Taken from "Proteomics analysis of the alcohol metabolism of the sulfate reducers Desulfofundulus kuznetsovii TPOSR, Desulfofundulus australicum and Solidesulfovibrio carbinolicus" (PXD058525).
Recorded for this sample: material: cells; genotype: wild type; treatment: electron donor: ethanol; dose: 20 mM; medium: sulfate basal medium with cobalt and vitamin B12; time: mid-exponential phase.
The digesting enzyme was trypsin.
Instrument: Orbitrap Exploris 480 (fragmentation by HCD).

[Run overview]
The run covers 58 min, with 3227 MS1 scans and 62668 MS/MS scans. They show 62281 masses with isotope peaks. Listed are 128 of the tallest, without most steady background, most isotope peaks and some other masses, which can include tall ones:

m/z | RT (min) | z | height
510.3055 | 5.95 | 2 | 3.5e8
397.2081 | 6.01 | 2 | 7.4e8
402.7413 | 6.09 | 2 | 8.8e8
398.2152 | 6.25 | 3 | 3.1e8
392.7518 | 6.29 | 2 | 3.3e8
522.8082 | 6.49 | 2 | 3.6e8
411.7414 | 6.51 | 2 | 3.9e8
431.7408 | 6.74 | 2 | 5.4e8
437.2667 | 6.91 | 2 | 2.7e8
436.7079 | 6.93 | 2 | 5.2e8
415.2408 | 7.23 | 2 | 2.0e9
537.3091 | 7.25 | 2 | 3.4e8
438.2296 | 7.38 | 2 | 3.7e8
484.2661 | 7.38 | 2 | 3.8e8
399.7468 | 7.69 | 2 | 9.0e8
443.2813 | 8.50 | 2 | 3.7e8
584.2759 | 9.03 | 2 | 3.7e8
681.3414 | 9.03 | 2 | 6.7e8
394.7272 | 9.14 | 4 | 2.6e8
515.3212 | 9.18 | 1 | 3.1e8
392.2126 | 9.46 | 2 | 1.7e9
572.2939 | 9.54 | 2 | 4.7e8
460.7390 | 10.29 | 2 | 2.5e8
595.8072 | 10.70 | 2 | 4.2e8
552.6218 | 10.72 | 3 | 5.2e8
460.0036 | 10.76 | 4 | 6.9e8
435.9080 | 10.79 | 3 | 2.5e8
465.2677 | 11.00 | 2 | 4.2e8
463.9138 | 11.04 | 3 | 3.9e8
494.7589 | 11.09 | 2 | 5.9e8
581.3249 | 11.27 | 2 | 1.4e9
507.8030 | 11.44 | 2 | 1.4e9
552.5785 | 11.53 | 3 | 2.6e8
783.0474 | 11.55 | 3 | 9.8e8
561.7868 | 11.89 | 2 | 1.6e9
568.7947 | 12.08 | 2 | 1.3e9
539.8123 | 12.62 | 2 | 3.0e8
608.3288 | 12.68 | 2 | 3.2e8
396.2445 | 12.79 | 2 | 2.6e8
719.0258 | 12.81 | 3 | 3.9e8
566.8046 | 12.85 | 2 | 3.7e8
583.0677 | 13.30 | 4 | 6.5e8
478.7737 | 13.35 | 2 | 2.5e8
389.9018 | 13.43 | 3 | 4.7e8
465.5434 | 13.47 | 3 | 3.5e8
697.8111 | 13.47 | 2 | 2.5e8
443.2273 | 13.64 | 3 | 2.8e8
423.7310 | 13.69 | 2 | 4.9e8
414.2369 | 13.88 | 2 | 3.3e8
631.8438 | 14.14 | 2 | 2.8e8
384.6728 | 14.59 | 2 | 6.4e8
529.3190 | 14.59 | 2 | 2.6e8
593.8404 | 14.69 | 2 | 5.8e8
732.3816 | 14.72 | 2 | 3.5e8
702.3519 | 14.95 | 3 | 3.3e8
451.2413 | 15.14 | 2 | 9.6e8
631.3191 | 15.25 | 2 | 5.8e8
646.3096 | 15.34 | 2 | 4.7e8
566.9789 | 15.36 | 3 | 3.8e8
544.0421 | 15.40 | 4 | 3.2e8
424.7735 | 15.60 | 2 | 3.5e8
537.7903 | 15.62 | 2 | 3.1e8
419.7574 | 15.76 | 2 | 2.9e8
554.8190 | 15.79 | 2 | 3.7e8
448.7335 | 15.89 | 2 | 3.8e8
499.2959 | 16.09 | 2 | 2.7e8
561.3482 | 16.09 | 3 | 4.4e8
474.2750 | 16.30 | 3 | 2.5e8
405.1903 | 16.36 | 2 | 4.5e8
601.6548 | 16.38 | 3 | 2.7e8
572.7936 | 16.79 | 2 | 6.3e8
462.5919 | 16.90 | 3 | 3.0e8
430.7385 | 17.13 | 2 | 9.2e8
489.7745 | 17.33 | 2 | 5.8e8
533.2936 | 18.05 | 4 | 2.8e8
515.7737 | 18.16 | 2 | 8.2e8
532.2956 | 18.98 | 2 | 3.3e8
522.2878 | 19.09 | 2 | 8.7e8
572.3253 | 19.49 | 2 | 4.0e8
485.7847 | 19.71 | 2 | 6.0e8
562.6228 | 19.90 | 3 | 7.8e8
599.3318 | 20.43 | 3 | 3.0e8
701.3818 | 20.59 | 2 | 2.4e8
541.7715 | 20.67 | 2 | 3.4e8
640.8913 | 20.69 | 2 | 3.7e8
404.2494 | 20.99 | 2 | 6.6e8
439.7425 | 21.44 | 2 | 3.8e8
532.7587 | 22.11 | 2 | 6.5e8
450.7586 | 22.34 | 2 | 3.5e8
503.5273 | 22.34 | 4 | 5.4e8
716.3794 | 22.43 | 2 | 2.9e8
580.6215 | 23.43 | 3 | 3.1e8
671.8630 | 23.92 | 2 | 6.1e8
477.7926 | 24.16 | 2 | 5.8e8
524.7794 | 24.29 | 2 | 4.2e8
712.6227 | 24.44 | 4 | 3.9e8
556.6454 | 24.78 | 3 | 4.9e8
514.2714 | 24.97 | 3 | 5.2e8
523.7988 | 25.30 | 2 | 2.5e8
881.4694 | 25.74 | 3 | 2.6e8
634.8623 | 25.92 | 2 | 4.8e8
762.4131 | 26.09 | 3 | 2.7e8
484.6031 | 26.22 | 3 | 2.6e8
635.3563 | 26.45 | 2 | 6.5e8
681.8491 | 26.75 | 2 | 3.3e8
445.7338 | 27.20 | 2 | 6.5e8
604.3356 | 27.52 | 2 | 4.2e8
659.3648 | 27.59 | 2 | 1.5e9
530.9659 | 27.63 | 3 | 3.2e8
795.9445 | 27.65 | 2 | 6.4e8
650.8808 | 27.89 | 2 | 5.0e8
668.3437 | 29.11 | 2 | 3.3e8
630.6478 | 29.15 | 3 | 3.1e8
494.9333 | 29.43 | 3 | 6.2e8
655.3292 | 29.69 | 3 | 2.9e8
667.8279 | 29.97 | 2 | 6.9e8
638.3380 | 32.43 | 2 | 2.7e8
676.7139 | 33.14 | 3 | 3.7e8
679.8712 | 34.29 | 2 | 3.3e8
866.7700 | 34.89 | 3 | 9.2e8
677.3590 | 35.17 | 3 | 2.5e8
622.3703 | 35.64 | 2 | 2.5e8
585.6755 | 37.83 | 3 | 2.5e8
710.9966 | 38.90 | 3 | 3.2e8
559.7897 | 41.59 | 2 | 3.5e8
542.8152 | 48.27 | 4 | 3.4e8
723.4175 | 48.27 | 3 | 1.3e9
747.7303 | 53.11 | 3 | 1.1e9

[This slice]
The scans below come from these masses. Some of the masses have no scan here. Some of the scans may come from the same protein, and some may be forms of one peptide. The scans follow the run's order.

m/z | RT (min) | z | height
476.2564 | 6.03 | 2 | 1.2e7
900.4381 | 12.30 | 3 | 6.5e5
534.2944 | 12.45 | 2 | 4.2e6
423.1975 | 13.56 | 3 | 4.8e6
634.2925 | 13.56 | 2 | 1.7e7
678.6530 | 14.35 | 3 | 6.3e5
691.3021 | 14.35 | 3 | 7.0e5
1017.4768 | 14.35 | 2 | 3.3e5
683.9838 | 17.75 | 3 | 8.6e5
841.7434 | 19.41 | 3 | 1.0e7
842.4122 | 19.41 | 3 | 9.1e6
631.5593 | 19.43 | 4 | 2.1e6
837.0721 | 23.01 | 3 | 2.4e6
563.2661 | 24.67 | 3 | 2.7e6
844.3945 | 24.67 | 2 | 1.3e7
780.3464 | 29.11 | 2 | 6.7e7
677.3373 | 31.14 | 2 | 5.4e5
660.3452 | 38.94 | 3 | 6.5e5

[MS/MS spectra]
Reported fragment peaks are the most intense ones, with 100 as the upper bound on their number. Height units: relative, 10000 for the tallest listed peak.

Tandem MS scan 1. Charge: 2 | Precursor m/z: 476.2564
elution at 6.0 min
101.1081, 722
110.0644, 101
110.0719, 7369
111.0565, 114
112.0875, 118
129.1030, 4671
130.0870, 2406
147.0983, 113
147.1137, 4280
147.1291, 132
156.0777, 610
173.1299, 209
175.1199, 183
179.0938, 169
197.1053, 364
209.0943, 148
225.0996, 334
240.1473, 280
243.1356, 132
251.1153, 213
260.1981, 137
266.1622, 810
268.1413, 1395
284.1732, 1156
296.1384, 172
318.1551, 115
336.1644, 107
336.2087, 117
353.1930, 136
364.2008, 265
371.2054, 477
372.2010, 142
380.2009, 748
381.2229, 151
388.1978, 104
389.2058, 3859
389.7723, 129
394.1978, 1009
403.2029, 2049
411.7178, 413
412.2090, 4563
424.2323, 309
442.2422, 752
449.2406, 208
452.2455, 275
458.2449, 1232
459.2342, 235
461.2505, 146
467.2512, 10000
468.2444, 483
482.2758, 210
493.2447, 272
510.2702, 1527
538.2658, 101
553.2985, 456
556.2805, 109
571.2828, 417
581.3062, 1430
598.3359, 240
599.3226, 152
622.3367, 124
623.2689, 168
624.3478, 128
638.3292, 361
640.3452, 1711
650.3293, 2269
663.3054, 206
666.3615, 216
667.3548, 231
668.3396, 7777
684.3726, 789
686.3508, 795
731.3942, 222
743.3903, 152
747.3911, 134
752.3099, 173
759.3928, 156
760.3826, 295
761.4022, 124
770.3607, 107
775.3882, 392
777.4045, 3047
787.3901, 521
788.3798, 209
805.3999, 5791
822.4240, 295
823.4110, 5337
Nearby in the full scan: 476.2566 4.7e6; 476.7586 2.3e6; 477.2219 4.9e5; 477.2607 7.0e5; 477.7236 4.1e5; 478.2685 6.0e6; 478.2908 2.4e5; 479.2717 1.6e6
Peak annotations: 147.1137 y1 +K | 284.1732 y2 +H | 371.2054 y3 +S | 442.2422 y4 +A | 571.2828 y5 +E | 684.3726 y6 +L | 268.1413 b2 +(-17.03)-QR | 381.2229 b3 +L | 510.2702 b4 +E | 581.3062 b5 +A | 668.3396 b6 +S | 805.3999 b7 +H | 403.2029 b7^2+ | 129.1030 y1-H2O | 130.0870 y1-NH3 | 266.1622 y2-H2O | 353.1930 y3-H2O | 424.2323 y4-H2O | 666.3615 y6-H2O | 251.1153 b2-NH3 | 364.2008 b3-NH3 | 493.2447 b4-NH3 | 650.3293 b6-H2O | 787.3901 b7-H2O | 788.3798 b7-NH3 | 394.1978 b7-H2O^2+ | 240.1473 a2 | 482.2758 a4 | 640.3452 a6 | 777.4045 a7 | 467.2512 precursor-H2O^2+ | 197.1053 internal-SH-CO | 225.0996 internal-SH | 243.1356 internal-LE | 296.1384 internal-ASH | 101.1081 imm K | 110.0719 imm H | 112.0875 imm R-NH3
Top candidate: (-17.03)-QRLEASHK
Certainty: 99%

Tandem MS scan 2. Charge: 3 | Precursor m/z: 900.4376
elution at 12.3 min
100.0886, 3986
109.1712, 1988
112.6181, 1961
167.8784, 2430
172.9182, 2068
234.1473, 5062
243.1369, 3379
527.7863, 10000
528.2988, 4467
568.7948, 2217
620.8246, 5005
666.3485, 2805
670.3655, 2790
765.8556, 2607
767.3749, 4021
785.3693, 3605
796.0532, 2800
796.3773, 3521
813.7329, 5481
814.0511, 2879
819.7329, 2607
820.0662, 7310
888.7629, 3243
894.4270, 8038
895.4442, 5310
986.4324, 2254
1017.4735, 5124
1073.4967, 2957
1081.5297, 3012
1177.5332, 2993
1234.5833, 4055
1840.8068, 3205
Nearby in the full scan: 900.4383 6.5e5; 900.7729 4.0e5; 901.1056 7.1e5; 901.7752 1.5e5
Peak annotations: 234.1473 y2 +SK | 785.3693 y7 | 527.7863 y9^2+ +IR | 620.8246 y11^2+ +AD | 1017.4735 y17^2+ | 1081.5297 y18^2+ +K | 243.1369 b2 +LE | 666.3485 b6 | 765.8556 b13^2+ | 767.3749 y7-H2O | 894.4270 precursor-H2O^3+
Top candidate: LEASHKNYTHYDADIRDHEGISK
Certainty: 90%

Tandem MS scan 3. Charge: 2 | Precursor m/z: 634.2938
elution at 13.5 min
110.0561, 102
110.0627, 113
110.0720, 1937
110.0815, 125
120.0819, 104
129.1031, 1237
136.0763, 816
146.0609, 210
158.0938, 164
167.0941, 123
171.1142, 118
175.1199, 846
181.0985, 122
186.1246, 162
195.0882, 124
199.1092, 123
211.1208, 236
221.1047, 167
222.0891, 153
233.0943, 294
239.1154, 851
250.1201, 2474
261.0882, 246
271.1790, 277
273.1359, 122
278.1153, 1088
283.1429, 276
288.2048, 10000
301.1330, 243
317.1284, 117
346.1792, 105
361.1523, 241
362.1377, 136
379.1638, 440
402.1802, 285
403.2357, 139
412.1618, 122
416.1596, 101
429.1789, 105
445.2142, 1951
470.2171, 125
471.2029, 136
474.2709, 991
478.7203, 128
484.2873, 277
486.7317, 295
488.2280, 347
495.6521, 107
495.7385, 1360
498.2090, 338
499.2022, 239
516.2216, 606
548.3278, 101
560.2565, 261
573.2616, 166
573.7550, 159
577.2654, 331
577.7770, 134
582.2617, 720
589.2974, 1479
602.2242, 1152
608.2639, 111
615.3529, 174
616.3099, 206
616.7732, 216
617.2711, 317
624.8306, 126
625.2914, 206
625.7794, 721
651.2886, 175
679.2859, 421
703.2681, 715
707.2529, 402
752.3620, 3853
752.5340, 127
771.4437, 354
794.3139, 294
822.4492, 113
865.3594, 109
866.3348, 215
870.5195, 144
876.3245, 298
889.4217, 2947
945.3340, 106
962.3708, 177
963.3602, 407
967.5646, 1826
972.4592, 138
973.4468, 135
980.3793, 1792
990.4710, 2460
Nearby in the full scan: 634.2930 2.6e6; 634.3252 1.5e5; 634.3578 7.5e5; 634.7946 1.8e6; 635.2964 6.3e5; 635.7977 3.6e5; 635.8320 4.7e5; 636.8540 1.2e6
Peak annotations: 175.1199 y1 +R | 288.2048 y2 +I | 403.2357 y3 +D | 474.2709 y4 +A | 589.2974 y5 +D | 752.3620 y6 +Y | 889.4217 y7 +H | 445.2142 y7^2+ | 990.4710 y8 +T | 495.7385 y8^2+ | 577.2654 y9^2+ +Y | 278.1153 b2 +NY | 379.1638 b3 +T | 516.2216 b4 +H | 679.2859 b5 +Y | 794.3139 b6 +D | 865.3594 b7 +A | 980.3793 b8 +D | 158.0938 y1-NH3 | 271.1790 y2-NH3 | 972.4592 y8-H2O | 973.4468 y8-NH3 | 486.7317 y8-H2O^2+ | 261.0882 b2-NH3 | 361.1523 b3-H2O | 362.1377 b3-NH3 | 498.2090 b4-H2O | 962.3708 b8-H2O | 963.3602 b8-NH3 | 250.1201 a2 | 488.2280 a4 | 651.2886 a5 | 625.2914 precursor-H2O^2+ | 625.7794 precursor-NH3^2+ | 211.1208 internal-TH-CO | 221.1047 internal-TH-H2O | 239.1154 internal-TH | 273.1359 internal-HY-CO | 301.1330 internal-HY | 402.1802 internal-YTH | 416.1596 internal-HYD | 110.0720 imm H | 136.0763 imm Y
Top candidate: NYTHYDADIR
Certainty: 99%

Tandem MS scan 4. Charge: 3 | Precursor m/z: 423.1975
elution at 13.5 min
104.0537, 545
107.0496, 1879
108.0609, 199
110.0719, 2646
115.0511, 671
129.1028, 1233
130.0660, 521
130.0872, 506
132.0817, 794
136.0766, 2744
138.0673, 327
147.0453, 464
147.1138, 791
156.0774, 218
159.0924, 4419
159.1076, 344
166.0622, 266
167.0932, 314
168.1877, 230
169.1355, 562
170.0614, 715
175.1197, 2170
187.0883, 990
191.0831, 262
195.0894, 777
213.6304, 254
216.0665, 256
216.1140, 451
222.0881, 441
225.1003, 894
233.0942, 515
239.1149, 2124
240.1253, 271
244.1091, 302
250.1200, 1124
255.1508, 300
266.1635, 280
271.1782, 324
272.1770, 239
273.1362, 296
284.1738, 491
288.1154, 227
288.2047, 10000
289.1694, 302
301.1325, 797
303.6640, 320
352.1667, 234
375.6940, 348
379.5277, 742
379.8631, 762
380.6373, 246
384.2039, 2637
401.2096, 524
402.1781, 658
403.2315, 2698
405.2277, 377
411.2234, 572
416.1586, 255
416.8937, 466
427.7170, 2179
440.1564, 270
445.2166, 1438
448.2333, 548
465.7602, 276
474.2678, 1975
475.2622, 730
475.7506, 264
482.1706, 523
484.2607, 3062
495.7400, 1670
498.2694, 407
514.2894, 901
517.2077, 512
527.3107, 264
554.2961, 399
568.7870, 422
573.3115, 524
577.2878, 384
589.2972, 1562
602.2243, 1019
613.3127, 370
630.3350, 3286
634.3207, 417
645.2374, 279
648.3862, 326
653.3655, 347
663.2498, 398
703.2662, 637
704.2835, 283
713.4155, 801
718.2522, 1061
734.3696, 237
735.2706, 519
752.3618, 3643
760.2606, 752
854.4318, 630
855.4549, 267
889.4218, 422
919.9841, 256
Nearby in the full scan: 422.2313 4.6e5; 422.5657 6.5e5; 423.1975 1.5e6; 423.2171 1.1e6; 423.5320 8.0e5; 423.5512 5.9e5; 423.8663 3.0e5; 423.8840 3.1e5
The same neutral mass as scan 3, at another charge and at about the same time. The peaks in common include scan 3's y2, y3, y4, y5, y6, y7, y7^2+ and y8^2+.
Peak annotations: 175.1197 y1 +R | 288.2047 y2 +I | 403.2315 y3 +D | 474.2678 y4 +A | 589.2972 y5 +D | 752.3618 y6 +Y | 889.4218 y7 +H | 445.2166 y7^2+ | 495.7400 y8^2+ +T | 271.1782 y2-NH3 | 250.1200 a2 | 402.1781 internal-YTH | 416.1586 internal-HYD | 517.2077 internal-THYD | 110.0719 imm H | 136.0766 imm Y
Top candidate: NYTHYDADIR
Certainty: 99%
Another precursor seems to contribute: GGWLSHGQGVNR, 3+, precursor 423.22. Ions: 115.0511 b2 | 301.1325 b3 | 573.3115 y5 | 630.3350 y6 | 854.4318 y8

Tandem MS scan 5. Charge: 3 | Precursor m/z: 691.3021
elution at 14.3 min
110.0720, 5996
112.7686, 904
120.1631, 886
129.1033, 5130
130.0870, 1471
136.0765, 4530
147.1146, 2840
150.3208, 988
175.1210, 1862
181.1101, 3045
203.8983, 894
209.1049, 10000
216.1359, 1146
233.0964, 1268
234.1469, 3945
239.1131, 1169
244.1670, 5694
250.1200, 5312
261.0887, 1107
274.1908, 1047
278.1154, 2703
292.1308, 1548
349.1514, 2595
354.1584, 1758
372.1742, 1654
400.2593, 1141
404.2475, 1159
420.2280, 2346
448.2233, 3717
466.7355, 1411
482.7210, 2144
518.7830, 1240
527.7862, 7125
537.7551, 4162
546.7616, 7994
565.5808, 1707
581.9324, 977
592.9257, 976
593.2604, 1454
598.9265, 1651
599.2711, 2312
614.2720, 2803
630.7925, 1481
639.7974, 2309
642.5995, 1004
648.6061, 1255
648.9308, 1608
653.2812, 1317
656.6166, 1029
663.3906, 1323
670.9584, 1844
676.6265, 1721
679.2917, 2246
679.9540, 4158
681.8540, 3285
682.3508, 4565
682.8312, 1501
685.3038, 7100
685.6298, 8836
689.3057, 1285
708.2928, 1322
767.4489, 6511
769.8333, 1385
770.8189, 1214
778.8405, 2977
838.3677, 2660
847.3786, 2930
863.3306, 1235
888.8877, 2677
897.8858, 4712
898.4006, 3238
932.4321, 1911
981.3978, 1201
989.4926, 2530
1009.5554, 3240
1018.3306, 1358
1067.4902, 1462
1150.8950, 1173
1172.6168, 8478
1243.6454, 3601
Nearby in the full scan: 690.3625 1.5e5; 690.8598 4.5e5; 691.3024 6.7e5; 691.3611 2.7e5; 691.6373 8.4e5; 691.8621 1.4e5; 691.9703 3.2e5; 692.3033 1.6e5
Compared with scan 3, the neutral mass is about 804.31 Da heavier. The peaks in common include that scan's b2 and b5. Shifted by that mass, divided by the ion's charge: scan 3's y7^2+ to 847.3786 (y14^2+ here), y8^2+ to 897.8858 (y15^2+ here).
Peak annotations: 147.1146 y1 +K | 234.1469 y2 +S | 404.2475 y4 +GI | 708.2928 y6 +HE(+37.95) | 546.7616 y9^2+ +IRD | 639.7974 y11^2+ +AD | 778.8405 y13^2+ +YD | 847.3786 y14^2+ +H | 897.8858 y15^2+ +T | 278.1154 b2 +NY | 679.2917 b5 +THY | 863.3306 b14^2+ | 129.1033 y1-H2O | 130.0870 y1-NH3 | 216.1359 y2-H2O | 537.7551 y9-H2O^2+ | 630.7925 y11-H2O^2+ | 769.8333 y13-H2O^2+ | 838.3677 y14-H2O^2+ | 888.8877 y15-H2O^2+ | 261.0887 b2-NH3 | 250.1200 a2 | 685.3038 precursor-H2O^3+ | 685.6298 precursor-NH3^3+ | 110.0720 imm H | 136.0765 imm Y
Top candidate: NYTHYDADIRDHEGISK plus a calcium ion in place of two protons (+37.947 Da), site not determined
Certainty: 90%

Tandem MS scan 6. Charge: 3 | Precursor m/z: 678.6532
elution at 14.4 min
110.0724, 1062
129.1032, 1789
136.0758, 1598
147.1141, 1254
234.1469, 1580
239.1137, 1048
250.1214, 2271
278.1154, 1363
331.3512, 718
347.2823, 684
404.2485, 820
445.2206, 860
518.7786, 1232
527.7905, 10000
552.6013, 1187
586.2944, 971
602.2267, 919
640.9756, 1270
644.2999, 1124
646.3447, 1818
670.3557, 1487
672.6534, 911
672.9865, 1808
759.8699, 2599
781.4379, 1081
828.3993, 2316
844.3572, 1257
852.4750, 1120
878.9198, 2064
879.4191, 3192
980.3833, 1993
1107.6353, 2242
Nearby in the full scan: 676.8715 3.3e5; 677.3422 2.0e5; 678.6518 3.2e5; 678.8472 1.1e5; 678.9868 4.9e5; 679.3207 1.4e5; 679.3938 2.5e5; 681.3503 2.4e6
Compared with scan 5, this peptide measures about 37.95 Da lighter. Recurring here: that scan's b2, y1 and y2. Shifted by that mass, divided by the ion's charge: scan 5's y6 to 670.3557, y9^2+ to 527.7905, y13^2+ to 759.8699, y14^2+ to 828.3993, y15^2+ to 878.9198.
Peak annotations: 147.1141 y1 +K | 234.1469 y2 +S | 670.3557 y6 | 527.7905 y9^2+ +IRD | 759.8699 y13^2+ | 828.3993 y14^2+ +H | 552.6013 y14^3+ | 878.9198 y15^2+ +T | 278.1154 b2 +NY | 980.3833 b8 | 129.1032 y1-H2O | 250.1214 a2 | 672.6534 precursor-H2O^3+ | 239.1137 internal-TH | 110.0724 imm H | 136.0758 imm Y | 672.9865 precursor-H2O^3+ M+1 | 879.4191 y15^2+ M+1
Top candidate: NYTHYDADIRDHEGISK
Certainty: 99%

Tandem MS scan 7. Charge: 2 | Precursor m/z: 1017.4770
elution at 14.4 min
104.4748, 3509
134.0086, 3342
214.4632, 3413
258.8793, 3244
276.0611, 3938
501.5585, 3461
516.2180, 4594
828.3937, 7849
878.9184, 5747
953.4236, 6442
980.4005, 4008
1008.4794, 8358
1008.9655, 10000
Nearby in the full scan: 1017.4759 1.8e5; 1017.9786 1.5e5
Relative to scan 3, the neutral mass is about 766.37 Da heavier. The peaks in common include that scan's b4. Moved by the same mass, divided by the ion's charge: that scan's y7^2+ to 828.3937 (y14^2+ here), y8^2+ to 878.9184 (y15^2+ here).
Peak annotations: 828.3937 y14^2+ | 878.9184 y15^2+ +T | 516.2180 b4 | 1008.4794 precursor-H2O^2+ | 1008.9655 precursor-NH3^2+
Top candidate: NYTHYDADIRDHEGISK
Certainty: 60%
Competing matches: something else - 40%

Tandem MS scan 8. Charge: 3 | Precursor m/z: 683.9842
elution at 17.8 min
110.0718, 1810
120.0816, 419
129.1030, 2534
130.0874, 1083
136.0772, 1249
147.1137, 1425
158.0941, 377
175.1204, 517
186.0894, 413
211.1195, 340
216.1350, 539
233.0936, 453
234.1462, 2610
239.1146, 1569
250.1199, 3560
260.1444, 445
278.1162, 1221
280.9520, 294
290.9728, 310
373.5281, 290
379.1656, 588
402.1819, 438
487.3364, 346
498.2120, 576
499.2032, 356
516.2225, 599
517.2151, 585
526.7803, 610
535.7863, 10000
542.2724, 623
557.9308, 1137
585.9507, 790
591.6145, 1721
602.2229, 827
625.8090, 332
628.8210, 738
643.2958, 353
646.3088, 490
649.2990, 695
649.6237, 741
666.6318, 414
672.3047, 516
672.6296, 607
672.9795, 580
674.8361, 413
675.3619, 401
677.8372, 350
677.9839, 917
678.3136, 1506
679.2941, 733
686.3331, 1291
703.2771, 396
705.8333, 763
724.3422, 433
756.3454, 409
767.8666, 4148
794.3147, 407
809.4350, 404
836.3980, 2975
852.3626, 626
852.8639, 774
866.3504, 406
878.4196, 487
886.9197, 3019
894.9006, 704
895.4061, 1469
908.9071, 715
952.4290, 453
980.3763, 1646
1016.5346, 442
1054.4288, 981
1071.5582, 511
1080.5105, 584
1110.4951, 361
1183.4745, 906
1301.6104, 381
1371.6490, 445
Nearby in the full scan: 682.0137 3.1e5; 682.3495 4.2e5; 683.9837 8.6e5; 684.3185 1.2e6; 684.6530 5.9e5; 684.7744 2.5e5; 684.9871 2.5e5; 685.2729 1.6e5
Compared with scan 6, the neutral mass is about 15.99 Da heavier. Shared peaks include that scan's b2, b8, y1 and y2. Shifted by that mass, divided by the ion's charge: scan 6's y9^2+ to 535.7863, y13^2+ to 767.8666, y14^2+ to 836.3980, y14^3+ to 557.9308, y15^2+ to 886.9197.
Peak annotations: 147.1137 y1 +K | 234.1462 y2 +S | 535.7863 y9^2+ | 628.8210 y11^2+ +AD | 1371.6490 y12 +D | 686.3331 y12^2+ | 767.8666 y13^2+ +Y | 836.3980 y14^2+ +H | 557.9308 y14^3+ | 886.9197 y15^2+ +T | 591.6145 y15^3+ | 278.1162 b2 +NY | 379.1656 b3 +T | 516.2225 b4 +H | 679.2941 b5 +Y | 794.3147 b6 +D | 980.3763 b8 +AD | 852.3626 b14^2+ | 908.9071 b15^2+ +I | 952.4290 b16^2+ +S | 129.1030 y1-H2O | 130.0874 y1-NH3 | 216.1350 y2-H2O | 526.7803 y9-H2O^2+ | 878.4196 y15-NH3^2+ | 498.2120 b4-H2O | 499.2032 b4-NH3 | 250.1199 a2 | 677.9839 precursor-H2O^3+ | 678.3136 precursor-NH3^3+ | 211.1195 internal-TH-CO | 239.1146 internal-TH | 402.1819 internal-YTH | 110.0718 imm H | 136.0772 imm Y | 852.8639 b14^2+ M+1
Top candidate: NYTHYDADIRDH(+15.99)EGISK
Certainty: 65%
Competing matches: something else - 35%

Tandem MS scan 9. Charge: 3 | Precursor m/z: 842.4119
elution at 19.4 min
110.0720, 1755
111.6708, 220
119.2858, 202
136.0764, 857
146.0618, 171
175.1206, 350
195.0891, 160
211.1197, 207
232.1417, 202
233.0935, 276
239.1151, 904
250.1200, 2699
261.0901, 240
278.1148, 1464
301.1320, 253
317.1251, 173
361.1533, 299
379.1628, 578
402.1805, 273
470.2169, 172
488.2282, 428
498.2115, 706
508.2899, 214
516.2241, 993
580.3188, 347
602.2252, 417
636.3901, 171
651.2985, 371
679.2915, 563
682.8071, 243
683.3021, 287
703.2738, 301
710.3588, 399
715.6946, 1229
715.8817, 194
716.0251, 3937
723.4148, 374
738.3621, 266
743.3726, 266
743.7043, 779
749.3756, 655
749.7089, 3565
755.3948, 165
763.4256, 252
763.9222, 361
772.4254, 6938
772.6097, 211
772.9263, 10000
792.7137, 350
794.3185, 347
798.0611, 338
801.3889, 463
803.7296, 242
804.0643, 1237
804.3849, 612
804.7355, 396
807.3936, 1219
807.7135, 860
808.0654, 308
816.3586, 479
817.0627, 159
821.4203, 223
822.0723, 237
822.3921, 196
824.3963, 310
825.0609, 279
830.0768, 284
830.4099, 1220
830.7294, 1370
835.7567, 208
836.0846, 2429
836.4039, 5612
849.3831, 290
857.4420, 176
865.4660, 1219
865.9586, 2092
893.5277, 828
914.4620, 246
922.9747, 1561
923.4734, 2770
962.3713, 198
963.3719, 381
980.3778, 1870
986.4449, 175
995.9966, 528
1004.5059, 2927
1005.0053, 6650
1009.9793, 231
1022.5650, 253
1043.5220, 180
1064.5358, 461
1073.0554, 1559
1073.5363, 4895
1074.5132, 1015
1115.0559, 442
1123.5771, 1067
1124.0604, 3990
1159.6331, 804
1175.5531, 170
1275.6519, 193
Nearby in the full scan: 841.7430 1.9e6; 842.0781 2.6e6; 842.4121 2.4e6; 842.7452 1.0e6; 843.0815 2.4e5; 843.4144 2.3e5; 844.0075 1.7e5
Peak annotations: 175.1206 y1 +R | 232.1417 y2 +G | 508.2899 y4 +IY | 636.3901 y5 +K | 723.4148 y6 +S | 893.5277 y8 +GI | 1022.5650 y9 +E | 1159.6331 y10 +H | 580.3188 y10^2+ | 715.8817 y12^2+ +RD | 772.4254 y13^2+ +I | 865.4660 y15^2+ +AD | 922.9747 y16^2+ +D | 1004.5059 y17^2+ +Y | 1073.0554 y18^2+ +H | 715.6946 y18^3+ | 1123.5771 y19^2+ +T | 749.3756 y19^3+ | 803.7296 y20^3+ +Y | 278.1148 b2 +NY | 379.1628 b3 +T | 516.2241 b4 +H | 679.2915 b5 +Y | 794.3185 b6 +D | 980.3778 b8 +AD | 682.8071 b11^2+ +IRD | 763.4256 y13-H2O^2+ | 763.9222 y13-NH3^2+ | 821.4203 y14-NH3^2+ | 914.4620 y16-NH3^2+ | 995.9966 y17-NH3^2+ | 1064.5358 y18-NH3^2+ | 1115.0559 y19-NH3^2+ | 261.0901 b2-NH3 | 361.1533 b3-H2O | 498.2115 b4-H2O | 962.3713 b8-H2O | 963.3719 b8-NH3 | 250.1200 a2 | 488.2282 a4 | 651.2985 a5 | 835.7567 precursor-H2O^3+ | 836.0846 precursor-NH3^3+ | 402.1805 internal-YTH | 110.0720 imm H | 136.0764 imm Y | 716.0251 y18^3+ M+1 | 749.7089 y19^3+ M+1 | 772.9263 y13^2+ M+1 | 804.0643 y20^3+ M+1 | 923.4734 y16^2+ M+1 | 1005.0053 y17^2+ M+1
Top candidate: NYTHYDADIRDHEGISKIYGR as its M+2 isotope
Certainty: 99%

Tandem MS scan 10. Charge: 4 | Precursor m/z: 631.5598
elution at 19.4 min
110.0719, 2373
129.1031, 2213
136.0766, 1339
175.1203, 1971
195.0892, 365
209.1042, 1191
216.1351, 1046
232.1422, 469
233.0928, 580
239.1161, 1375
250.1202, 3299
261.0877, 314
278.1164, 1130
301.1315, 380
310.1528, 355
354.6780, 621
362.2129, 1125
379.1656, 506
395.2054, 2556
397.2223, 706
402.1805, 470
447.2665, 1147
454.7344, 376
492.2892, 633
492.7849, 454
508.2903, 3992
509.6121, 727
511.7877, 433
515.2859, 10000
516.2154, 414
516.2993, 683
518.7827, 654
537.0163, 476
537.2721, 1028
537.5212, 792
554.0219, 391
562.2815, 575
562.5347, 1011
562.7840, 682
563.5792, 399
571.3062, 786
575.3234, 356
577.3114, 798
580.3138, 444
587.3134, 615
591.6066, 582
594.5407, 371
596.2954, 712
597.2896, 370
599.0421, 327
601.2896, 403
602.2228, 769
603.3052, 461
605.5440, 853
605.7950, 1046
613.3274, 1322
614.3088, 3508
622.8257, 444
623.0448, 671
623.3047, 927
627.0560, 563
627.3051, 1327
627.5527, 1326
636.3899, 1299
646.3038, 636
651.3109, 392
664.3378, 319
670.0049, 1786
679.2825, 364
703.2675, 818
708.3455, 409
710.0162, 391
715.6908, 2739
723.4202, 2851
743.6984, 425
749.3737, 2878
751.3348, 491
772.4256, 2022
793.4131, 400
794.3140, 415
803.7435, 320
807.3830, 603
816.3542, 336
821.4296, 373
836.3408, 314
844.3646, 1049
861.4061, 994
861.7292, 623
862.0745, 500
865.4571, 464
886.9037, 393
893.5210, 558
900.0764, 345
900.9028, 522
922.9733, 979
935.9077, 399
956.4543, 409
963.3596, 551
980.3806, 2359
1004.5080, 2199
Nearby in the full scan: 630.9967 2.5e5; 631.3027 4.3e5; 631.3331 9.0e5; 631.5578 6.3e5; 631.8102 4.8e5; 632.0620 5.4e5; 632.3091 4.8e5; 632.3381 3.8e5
Compared with scan 6, this peptide measures about 489.27 Da heavier. Recurring here: that scan's b2 and b8. Shifted by that mass, divided by the ion's charge: that scan's y1 to 636.3899 (y5 here), y2 to 723.4202 (y6 here), y9^2+ to 772.4256 (y13^2+ here), y13^2+ to 1004.5080 (y17^2+ here), y14^3+ to 715.6908 (y18^3+ here).
Peak annotations: 175.1203 y1 +R | 232.1422 y2 +G | 395.2054 y3 +Y | 508.2903 y4 +I | 636.3899 y5 +K | 723.4202 y6 +S | 362.2129 y6^2+ | 893.5210 y8 +GI | 447.2665 y8^2+ | 511.7877 y9^2+ +E | 580.3138 y10^2+ +H | 772.4256 y13^2+ +IRD | 515.2859 y13^3+ | 865.4571 y15^2+ +AD | 577.3114 y15^3+ | 922.9733 y16^2+ +D | 1004.5080 y17^2+ +Y | 670.0049 y17^3+ | 715.6908 y18^3+ +H | 537.0163 y18^4+ | 749.3737 y19^3+ +T | 562.2815 y19^4+ | 278.1164 b2 +NY | 379.1656 b3 +T | 679.2825 b5 +HY | 794.3140 b6 +D | 980.3806 b8 +AD | 751.3348 b12^2+ | 844.3646 b14^2+ +EG | 900.9028 b15^2+ +I | 571.3062 y10-H2O^2+ | 821.4296 y14-NH3^2+ | 261.0877 b2-NH3 | 963.3596 b8-NH3 | 935.9077 b16-NH3^2+ | 250.1202 a2 | 627.0560 precursor-H2O^4+ | 627.3051 precursor-NH3^4+ | 216.1351 internal-SK | 239.1161 internal-TH | 301.1315 internal-HY | 402.1805 internal-YTH | 110.0719 imm H | 136.0766 imm Y | 537.2721 y18^4+ M+1 | 537.5212 y18^4+ M+2 | 562.5347 y19^4+ M+1 | 562.7840 y19^4+ M+2 | 627.5527 precursor-NH3^4+ M+1
Top candidate: NYTHYDADIRDHEGISKIYGR
Certainty: 99%

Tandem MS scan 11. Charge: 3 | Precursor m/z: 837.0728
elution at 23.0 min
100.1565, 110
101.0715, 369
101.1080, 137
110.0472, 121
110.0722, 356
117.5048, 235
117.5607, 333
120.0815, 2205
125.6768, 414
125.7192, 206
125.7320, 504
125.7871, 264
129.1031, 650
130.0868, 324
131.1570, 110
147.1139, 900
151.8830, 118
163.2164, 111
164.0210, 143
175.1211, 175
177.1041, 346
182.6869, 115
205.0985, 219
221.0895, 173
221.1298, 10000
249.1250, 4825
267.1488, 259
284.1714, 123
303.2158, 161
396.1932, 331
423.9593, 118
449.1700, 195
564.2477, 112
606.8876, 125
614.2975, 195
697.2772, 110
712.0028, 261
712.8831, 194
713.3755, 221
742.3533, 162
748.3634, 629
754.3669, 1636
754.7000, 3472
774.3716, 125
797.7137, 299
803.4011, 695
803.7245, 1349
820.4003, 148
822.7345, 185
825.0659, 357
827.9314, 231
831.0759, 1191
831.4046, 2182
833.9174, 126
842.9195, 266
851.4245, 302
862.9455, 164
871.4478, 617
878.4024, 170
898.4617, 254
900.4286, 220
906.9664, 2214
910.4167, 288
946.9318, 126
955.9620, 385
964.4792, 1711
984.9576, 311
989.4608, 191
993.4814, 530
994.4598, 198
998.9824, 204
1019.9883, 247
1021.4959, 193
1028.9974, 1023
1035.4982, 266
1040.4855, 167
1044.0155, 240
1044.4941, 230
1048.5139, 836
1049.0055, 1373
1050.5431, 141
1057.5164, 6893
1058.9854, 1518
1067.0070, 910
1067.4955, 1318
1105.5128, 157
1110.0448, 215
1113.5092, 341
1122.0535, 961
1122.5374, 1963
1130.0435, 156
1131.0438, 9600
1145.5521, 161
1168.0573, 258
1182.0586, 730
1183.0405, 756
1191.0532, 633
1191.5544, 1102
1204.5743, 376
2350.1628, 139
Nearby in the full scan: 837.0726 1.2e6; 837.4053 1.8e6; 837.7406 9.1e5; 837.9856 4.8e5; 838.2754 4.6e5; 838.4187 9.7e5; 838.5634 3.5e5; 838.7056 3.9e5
Relative to scan 1, the neutral mass is about 1557.70 Da heavier. The peaks in common include scan 1's y1 and y2. Shifted by that mass, divided by the ion's charge: that scan's b7^2+ to 1182.0586 (b20^2+ here).
Peak annotations: 147.1139 y1 +K | 284.1714 y2 +H | 712.8831 y11^2+ | 827.9314 y13^2+ +TE | 871.4478 y14^2+ +S | 906.9664 y15^2+ +A | 964.4792 y16^2+ +D | 1028.9974 y17^2+ +E | 1057.5164 y18^2+ +G | 1131.0438 y19^2+ +F | 754.3669 y19^3+ | 1204.5743 y20^2+ +F | 249.1250 b2 +TF | 396.1932 b3 +F | 697.2772 b6 +GED | 1113.5092 b19^2+ | 1182.0586 b20^2+ +H | 129.1031 y1-H2O | 130.0868 y1-NH3 | 267.1488 y2-NH3 | 177.1041 y3-H2O^2+ | 862.9455 y14-NH3^2+ | 898.4617 y15-NH3^2+ | 955.9620 y16-NH3^2+ | 1019.9883 y17-H2O^2+ | 1048.5139 y18-H2O^2+ | 1049.0055 y18-NH3^2+ | 1122.0535 y19-H2O^2+ | 1122.5374 y19-NH3^2+ | 564.2477 b5-H2O | 221.1298 a2 | 831.0759 precursor-H2O^3+ | 831.4046 precursor-NH3^3+ | 205.0985 internal-FG | 449.1700 internal-FGED | 101.0715 imm Q | 101.1080 imm K | 110.0722 imm H | 120.0815 imm F | 754.7000 y19^3+ M+1
Top candidate: TFFGEDASTEWNRQRLEASHK
Certainty: 99%

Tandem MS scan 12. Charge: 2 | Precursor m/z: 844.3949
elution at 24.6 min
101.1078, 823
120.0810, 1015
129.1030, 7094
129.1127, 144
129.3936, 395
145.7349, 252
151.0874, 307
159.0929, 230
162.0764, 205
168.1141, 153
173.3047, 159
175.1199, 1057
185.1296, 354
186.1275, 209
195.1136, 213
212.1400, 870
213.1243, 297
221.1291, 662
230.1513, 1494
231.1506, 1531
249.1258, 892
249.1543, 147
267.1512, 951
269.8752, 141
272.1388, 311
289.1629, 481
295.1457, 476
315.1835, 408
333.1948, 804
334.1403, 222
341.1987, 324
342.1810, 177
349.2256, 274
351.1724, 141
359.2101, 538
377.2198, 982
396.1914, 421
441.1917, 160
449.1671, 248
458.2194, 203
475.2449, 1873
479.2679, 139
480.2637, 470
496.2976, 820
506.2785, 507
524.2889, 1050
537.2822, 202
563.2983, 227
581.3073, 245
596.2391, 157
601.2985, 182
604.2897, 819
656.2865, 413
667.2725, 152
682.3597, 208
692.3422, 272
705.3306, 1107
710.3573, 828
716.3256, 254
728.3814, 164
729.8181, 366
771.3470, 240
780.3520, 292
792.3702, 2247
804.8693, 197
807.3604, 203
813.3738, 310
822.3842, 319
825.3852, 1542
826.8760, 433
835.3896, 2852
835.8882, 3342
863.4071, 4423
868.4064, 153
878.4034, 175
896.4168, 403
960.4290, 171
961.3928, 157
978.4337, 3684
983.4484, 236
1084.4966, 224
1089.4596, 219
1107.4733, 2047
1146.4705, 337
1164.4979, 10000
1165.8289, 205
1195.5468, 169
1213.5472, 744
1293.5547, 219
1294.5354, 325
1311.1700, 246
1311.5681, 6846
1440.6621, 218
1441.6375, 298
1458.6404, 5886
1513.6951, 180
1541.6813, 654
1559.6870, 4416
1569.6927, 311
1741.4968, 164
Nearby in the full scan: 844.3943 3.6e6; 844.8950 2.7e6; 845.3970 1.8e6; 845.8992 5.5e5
Peak annotations: 175.1199 y1 +R | 289.1629 y2 +N | 475.2449 y3 +W | 604.2897 y4 +E | 705.3306 y5 +T | 792.3702 y6 +S | 863.4071 y7 +A | 978.4337 y8 +D | 1107.4733 y9 +E | 1164.4979 y10 +G | 1311.5681 y11 +F | 656.2865 y11^2+ | 1458.6404 y12 +F | 729.8181 y12^2+ | 1559.6870 y13 +T | 780.3520 y13^2+ | 230.1513 b2 +KT | 377.2198 b3 +F | 524.2889 b4 +F | 581.3073 b5 +G | 710.3573 b6 +E | 825.3852 b7 +D | 896.4168 b8 +A | 983.4484 b9 +S | 1084.4966 b10 +T | 1213.5472 b11 +E | 272.1388 y2-NH3 | 458.2194 y3-NH3 | 960.4290 y8-H2O | 961.3928 y8-NH3 | 1089.4596 y9-H2O | 1146.4705 y10-H2O | 1293.5547 y11-H2O | 1294.5354 y11-NH3 | 1541.6813 y13-H2O | 771.3470 y13-H2O^2+ | 212.1400 b2-H2O | 213.1243 b2-NH3 | 359.2101 b3-H2O | 506.2785 b4-H2O | 563.2983 b5-H2O | 692.3422 b6-H2O | 807.3604 b7-H2O | 878.4034 b8-H2O | 1195.5468 b11-H2O | 101.1078 a1 | 349.2256 a3 | 496.2976 a4 | 682.3597 a6 | 835.3896 precursor-H2O^2+ | 835.8882 precursor-NH3^2+ | 221.1291 internal-TF-CO | 249.1258 internal-TF | 267.1512 internal-FF-CO | 295.1457 internal-FF | 334.1403 internal-FGE | 396.1914 internal-TFF | 449.1671 internal-FGED | 120.0810 imm F | 129.1127 imm R | 159.0929 imm W
Top candidate: KTFFGEDASTEWNR
Certainty: 99%

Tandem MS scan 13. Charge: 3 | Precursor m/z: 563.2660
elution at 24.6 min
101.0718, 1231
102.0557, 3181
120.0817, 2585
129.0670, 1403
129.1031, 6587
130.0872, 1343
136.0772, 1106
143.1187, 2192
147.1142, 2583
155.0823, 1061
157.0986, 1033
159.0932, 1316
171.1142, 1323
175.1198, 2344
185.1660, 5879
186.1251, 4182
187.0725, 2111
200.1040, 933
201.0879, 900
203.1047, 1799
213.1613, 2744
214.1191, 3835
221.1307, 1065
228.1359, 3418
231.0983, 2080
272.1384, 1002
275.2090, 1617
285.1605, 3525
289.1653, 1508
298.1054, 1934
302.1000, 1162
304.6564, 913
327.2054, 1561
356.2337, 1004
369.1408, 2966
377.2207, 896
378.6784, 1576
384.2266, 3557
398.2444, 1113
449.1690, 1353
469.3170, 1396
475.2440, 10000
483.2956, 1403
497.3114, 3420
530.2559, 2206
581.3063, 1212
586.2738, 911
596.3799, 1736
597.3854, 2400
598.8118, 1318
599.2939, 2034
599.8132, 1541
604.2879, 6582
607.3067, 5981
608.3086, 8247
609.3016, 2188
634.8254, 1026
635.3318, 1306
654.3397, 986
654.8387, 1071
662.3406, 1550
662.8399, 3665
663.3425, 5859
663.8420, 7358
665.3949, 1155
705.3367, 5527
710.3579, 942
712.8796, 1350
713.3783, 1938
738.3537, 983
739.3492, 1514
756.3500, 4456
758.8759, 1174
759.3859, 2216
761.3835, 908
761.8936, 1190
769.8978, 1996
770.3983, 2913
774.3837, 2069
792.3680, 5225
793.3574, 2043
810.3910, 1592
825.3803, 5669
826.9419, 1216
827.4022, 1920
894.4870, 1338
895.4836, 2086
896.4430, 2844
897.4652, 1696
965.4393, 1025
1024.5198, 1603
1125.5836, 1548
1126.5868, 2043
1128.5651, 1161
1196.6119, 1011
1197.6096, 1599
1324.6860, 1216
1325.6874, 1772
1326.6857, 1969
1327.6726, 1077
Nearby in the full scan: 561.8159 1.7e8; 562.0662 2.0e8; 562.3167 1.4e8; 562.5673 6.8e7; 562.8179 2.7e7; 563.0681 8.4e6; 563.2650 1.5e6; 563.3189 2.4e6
Same neutral mass as scan 12, at another charge and at about the same time. Recurring here: scan 12's b6, b7, y1, y2, y3, y4, y5 and y6.
Peak annotations: 175.1198 y1 +R | 289.1653 y2 +N | 475.2440 y3 +W | 604.2879 y4 +E | 705.3367 y5 +T | 792.3680 y6 +S | 377.2207 b3 +KTF | 581.3063 b5 +FG | 710.3579 b6 +E | 825.3803 b7 +D | 272.1384 y2-NH3 | 586.2738 y4-H2O | 965.4393 b9-H2O | 302.1000 internal-GED | 449.1690 internal-FGED | 102.0557 imm E | 120.0817 imm F | 159.0932 imm W
Top candidate: KTFFGEDASTEWNR
Certainty: 99%

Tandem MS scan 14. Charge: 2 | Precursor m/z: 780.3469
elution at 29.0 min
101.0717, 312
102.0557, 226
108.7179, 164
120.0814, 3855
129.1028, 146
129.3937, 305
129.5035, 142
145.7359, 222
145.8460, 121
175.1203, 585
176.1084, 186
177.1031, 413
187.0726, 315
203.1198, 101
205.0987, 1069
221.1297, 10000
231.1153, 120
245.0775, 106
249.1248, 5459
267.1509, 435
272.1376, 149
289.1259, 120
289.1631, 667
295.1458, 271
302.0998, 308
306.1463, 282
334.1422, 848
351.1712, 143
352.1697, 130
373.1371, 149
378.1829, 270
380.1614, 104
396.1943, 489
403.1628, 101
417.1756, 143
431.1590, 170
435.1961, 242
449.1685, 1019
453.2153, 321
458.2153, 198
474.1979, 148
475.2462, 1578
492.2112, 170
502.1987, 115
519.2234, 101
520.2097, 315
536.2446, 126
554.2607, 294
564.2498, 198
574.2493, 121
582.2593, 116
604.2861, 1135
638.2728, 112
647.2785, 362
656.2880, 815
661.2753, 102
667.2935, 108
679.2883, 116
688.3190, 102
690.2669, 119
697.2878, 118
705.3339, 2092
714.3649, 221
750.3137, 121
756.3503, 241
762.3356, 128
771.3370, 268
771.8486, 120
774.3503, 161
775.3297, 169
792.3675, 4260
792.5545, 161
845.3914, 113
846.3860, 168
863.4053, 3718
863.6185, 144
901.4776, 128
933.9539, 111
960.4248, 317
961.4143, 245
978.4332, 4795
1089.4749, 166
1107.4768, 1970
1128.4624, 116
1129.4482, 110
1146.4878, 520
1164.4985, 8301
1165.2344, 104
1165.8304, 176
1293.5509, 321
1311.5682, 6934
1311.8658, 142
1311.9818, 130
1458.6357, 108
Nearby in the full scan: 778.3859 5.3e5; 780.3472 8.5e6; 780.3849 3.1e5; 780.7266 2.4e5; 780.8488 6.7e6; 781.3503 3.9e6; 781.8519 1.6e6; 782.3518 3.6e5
Relative to scan 12, this peptide measures about 128.10 Da lighter. Shared peaks include that scan's y6, y7, y8, y9, y10, y11, y11^2+ and y12. Moved by the same mass: scan 12's b3 to 249.1248 (b2 here), b4 to 396.1943 (b3 here), b5 to 453.2153 (b4 here), b6 to 582.2593 (b5 here), b7 to 697.2878 (b6 here).
Peak annotations: 175.1203 y1 +R | 289.1631 y2 +N | 475.2462 y3 +W | 604.2861 y4 +E | 705.3339 y5 +T | 792.3675 y6 +S | 863.4053 y7 +A | 978.4332 y8 +D | 1107.4768 y9 +E | 1164.4985 y10 +G | 1311.5682 y11 +F | 656.2880 y11^2+ | 1458.6357 y12 +F | 249.1248 b2 +TF | 396.1943 b3 +F | 453.2153 b4 +G | 582.2593 b5 +E | 697.2878 b6 +D | 272.1376 y2-NH3 | 458.2153 y3-NH3 | 774.3503 y6-H2O | 845.3914 y7-H2O | 846.3860 y7-NH3 | 960.4248 y8-H2O | 961.4143 y8-NH3 | 1089.4749 y9-H2O | 1146.4878 y10-H2O | 1293.5509 y11-H2O | 647.2785 y11-H2O^2+ | 231.1153 b2-H2O | 378.1829 b3-H2O | 564.2498 b5-H2O | 750.3137 b7-H2O | 221.1297 a2 | 554.2607 a5 | 771.3370 precursor-H2O^2+ | 177.1031 internal-FG-CO | 187.0726 internal-GE | 205.0987 internal-FG | 245.0775 internal-ED | 267.1509 internal-FF-CO | 295.1458 internal-FF | 302.0998 internal-GED | 334.1422 internal-FGE | 352.1697 internal-FFG | 373.1371 internal-GEDA | 449.1685 internal-FGED | 102.0557 imm E | 120.0814 imm F
Top candidate: TFFGEDASTEWNR
Certainty: 99%

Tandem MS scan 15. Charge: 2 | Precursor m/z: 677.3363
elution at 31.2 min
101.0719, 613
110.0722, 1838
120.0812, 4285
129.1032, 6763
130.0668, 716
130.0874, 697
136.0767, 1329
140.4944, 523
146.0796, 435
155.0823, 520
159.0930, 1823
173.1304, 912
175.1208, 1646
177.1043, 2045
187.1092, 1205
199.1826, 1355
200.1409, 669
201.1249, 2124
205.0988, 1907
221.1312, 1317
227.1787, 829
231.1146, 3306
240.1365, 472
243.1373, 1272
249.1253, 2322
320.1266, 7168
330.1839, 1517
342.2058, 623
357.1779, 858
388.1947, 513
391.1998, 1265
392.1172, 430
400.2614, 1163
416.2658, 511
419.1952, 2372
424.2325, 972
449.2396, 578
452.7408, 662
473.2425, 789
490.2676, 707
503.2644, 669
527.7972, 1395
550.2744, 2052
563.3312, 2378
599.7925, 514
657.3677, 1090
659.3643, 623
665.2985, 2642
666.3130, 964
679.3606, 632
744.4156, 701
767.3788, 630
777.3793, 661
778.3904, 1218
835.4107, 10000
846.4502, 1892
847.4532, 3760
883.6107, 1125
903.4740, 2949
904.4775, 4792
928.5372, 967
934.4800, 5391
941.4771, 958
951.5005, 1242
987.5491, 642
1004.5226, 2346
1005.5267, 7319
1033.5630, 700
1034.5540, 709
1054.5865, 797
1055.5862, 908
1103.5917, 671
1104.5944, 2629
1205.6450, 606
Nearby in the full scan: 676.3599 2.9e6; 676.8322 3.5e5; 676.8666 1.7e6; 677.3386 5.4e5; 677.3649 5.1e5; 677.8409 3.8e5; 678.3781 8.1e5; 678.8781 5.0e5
Peak annotations: 175.1208 y1 +R | 550.2744 y4 +NNF | 665.2985 y5 +D | 778.3904 y6 +I | 835.4107 y7 +G | 934.4800 y8 +V | 205.0988 b2 +GF | 320.1266 b3 +D | 419.1952 b4 +V | 177.1043 a2 | 391.1998 a4 | 120.0812 imm F
Top candidate: GFDVVGIDNNFR as its M+1 isotope
Certainty: 99%

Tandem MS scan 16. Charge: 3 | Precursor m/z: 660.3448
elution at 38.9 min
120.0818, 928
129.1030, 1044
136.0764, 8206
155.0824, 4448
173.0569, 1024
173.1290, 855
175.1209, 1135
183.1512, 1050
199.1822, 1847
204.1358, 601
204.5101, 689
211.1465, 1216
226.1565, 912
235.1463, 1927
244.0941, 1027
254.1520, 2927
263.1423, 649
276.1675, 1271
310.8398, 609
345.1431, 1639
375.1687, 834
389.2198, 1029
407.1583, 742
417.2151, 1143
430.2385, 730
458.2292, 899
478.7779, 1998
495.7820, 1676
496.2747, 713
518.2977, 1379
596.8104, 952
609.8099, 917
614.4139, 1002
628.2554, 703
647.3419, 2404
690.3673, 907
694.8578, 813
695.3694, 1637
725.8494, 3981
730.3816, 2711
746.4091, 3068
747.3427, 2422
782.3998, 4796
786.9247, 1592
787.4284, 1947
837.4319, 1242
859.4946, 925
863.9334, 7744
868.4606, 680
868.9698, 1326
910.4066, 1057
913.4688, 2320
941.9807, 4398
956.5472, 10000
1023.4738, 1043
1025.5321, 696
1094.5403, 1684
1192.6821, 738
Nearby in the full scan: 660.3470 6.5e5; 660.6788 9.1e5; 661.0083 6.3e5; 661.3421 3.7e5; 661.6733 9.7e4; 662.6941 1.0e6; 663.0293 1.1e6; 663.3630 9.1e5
Peak annotations: 175.1209 y1 +R | 276.1675 y2 +T | 518.2977 y4 +LE | 647.3419 y5 +E | 746.4091 y6 +V | 859.4946 y7 +L | 956.5472 y8 +P | 478.7779 y8^2+ | 263.1423 b2 +VY | 747.3427 b7 | 910.4066 b8 +Y | 1023.4738 b9 +L | 235.1463 a2 | 375.1687 internal-PNY | 136.0764 imm Y
Top candidate: VYGDTPNYLPLVELETR
Certainty: 99%

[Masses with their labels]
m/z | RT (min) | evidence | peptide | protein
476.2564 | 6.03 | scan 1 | (-17.03)-QRLEASHK | NAD-dependent epimerase (A0A4P6HGZ1)
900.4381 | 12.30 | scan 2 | LEASHKNYTHYDADIRDHEGISK | NAD-dependent epimerase (A0A4P6HGZ1)
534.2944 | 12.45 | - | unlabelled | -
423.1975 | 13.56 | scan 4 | NYTHYDADIR | NAD-dependent epimerase (A0A4P6HGZ1)
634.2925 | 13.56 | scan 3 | NYTHYDADIR | NAD-dependent epimerase (A0A4P6HGZ1)
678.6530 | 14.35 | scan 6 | NYTHYDADIRDHEGISK | NAD-dependent epimerase (A0A4P6HGZ1)
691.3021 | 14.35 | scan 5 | NYTHYDADIRDHEGISK and a calcium ion in place of two protons (+37.947 Da), position not fixed by the fragments | NAD-dependent epimerase (A0A4P6HGZ1)
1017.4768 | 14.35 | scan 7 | NYTHYDADIRDHEGISK (uncertain) | NAD-dependent epimerase (A0A4P6HGZ1), if the peptide is right
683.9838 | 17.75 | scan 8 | NYTHYDADIRDH(+15.99)EGISK (uncertain) | NAD-dependent epimerase (A0A4P6HGZ1), if the peptide is right
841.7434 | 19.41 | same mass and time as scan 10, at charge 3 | NYTHYDADIRDHEGISKIYGR | NAD-dependent epimerase (A0A4P6HGZ1)
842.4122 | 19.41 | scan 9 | NYTHYDADIRDHEGISKIYGR as its M+2 isotope | NAD-dependent epimerase (A0A4P6HGZ1)
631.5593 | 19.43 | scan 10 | NYTHYDADIRDHEGISKIYGR | NAD-dependent epimerase (A0A4P6HGZ1)
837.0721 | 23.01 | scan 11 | TFFGEDASTEWNRQRLEASHK | NAD-dependent epimerase (A0A4P6HGZ1)
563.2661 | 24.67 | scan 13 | KTFFGEDASTEWNR | NAD-dependent epimerase (A0A4P6HGZ1)
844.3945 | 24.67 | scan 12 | KTFFGEDASTEWNR | NAD-dependent epimerase (A0A4P6HGZ1)
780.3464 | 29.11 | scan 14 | TFFGEDASTEWNR | NAD-dependent epimerase (A0A4P6HGZ1)
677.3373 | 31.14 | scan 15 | GFDVVGIDNNFR as its M+1 isotope | NAD-dependent epimerase (A0A4P6HGZ1)
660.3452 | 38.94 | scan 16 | VYGDTPNYLPLVELETR | NAD-dependent epimerase (A0A4P6HGZ1)

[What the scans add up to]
- Scans 1, 2, 3, 4, 5, 6, 9, 10, 11, 12, 13, 14, 15 and 16: 10 peptides of NAD-dependent epimerase (C3Y92_03590, A0A4P6HGZ1, Solidesulfovibrio carbinolicus). These scans cover residues 25-79 and 138-154 of its 355 residues. Scans 7 and 8 may belong here too.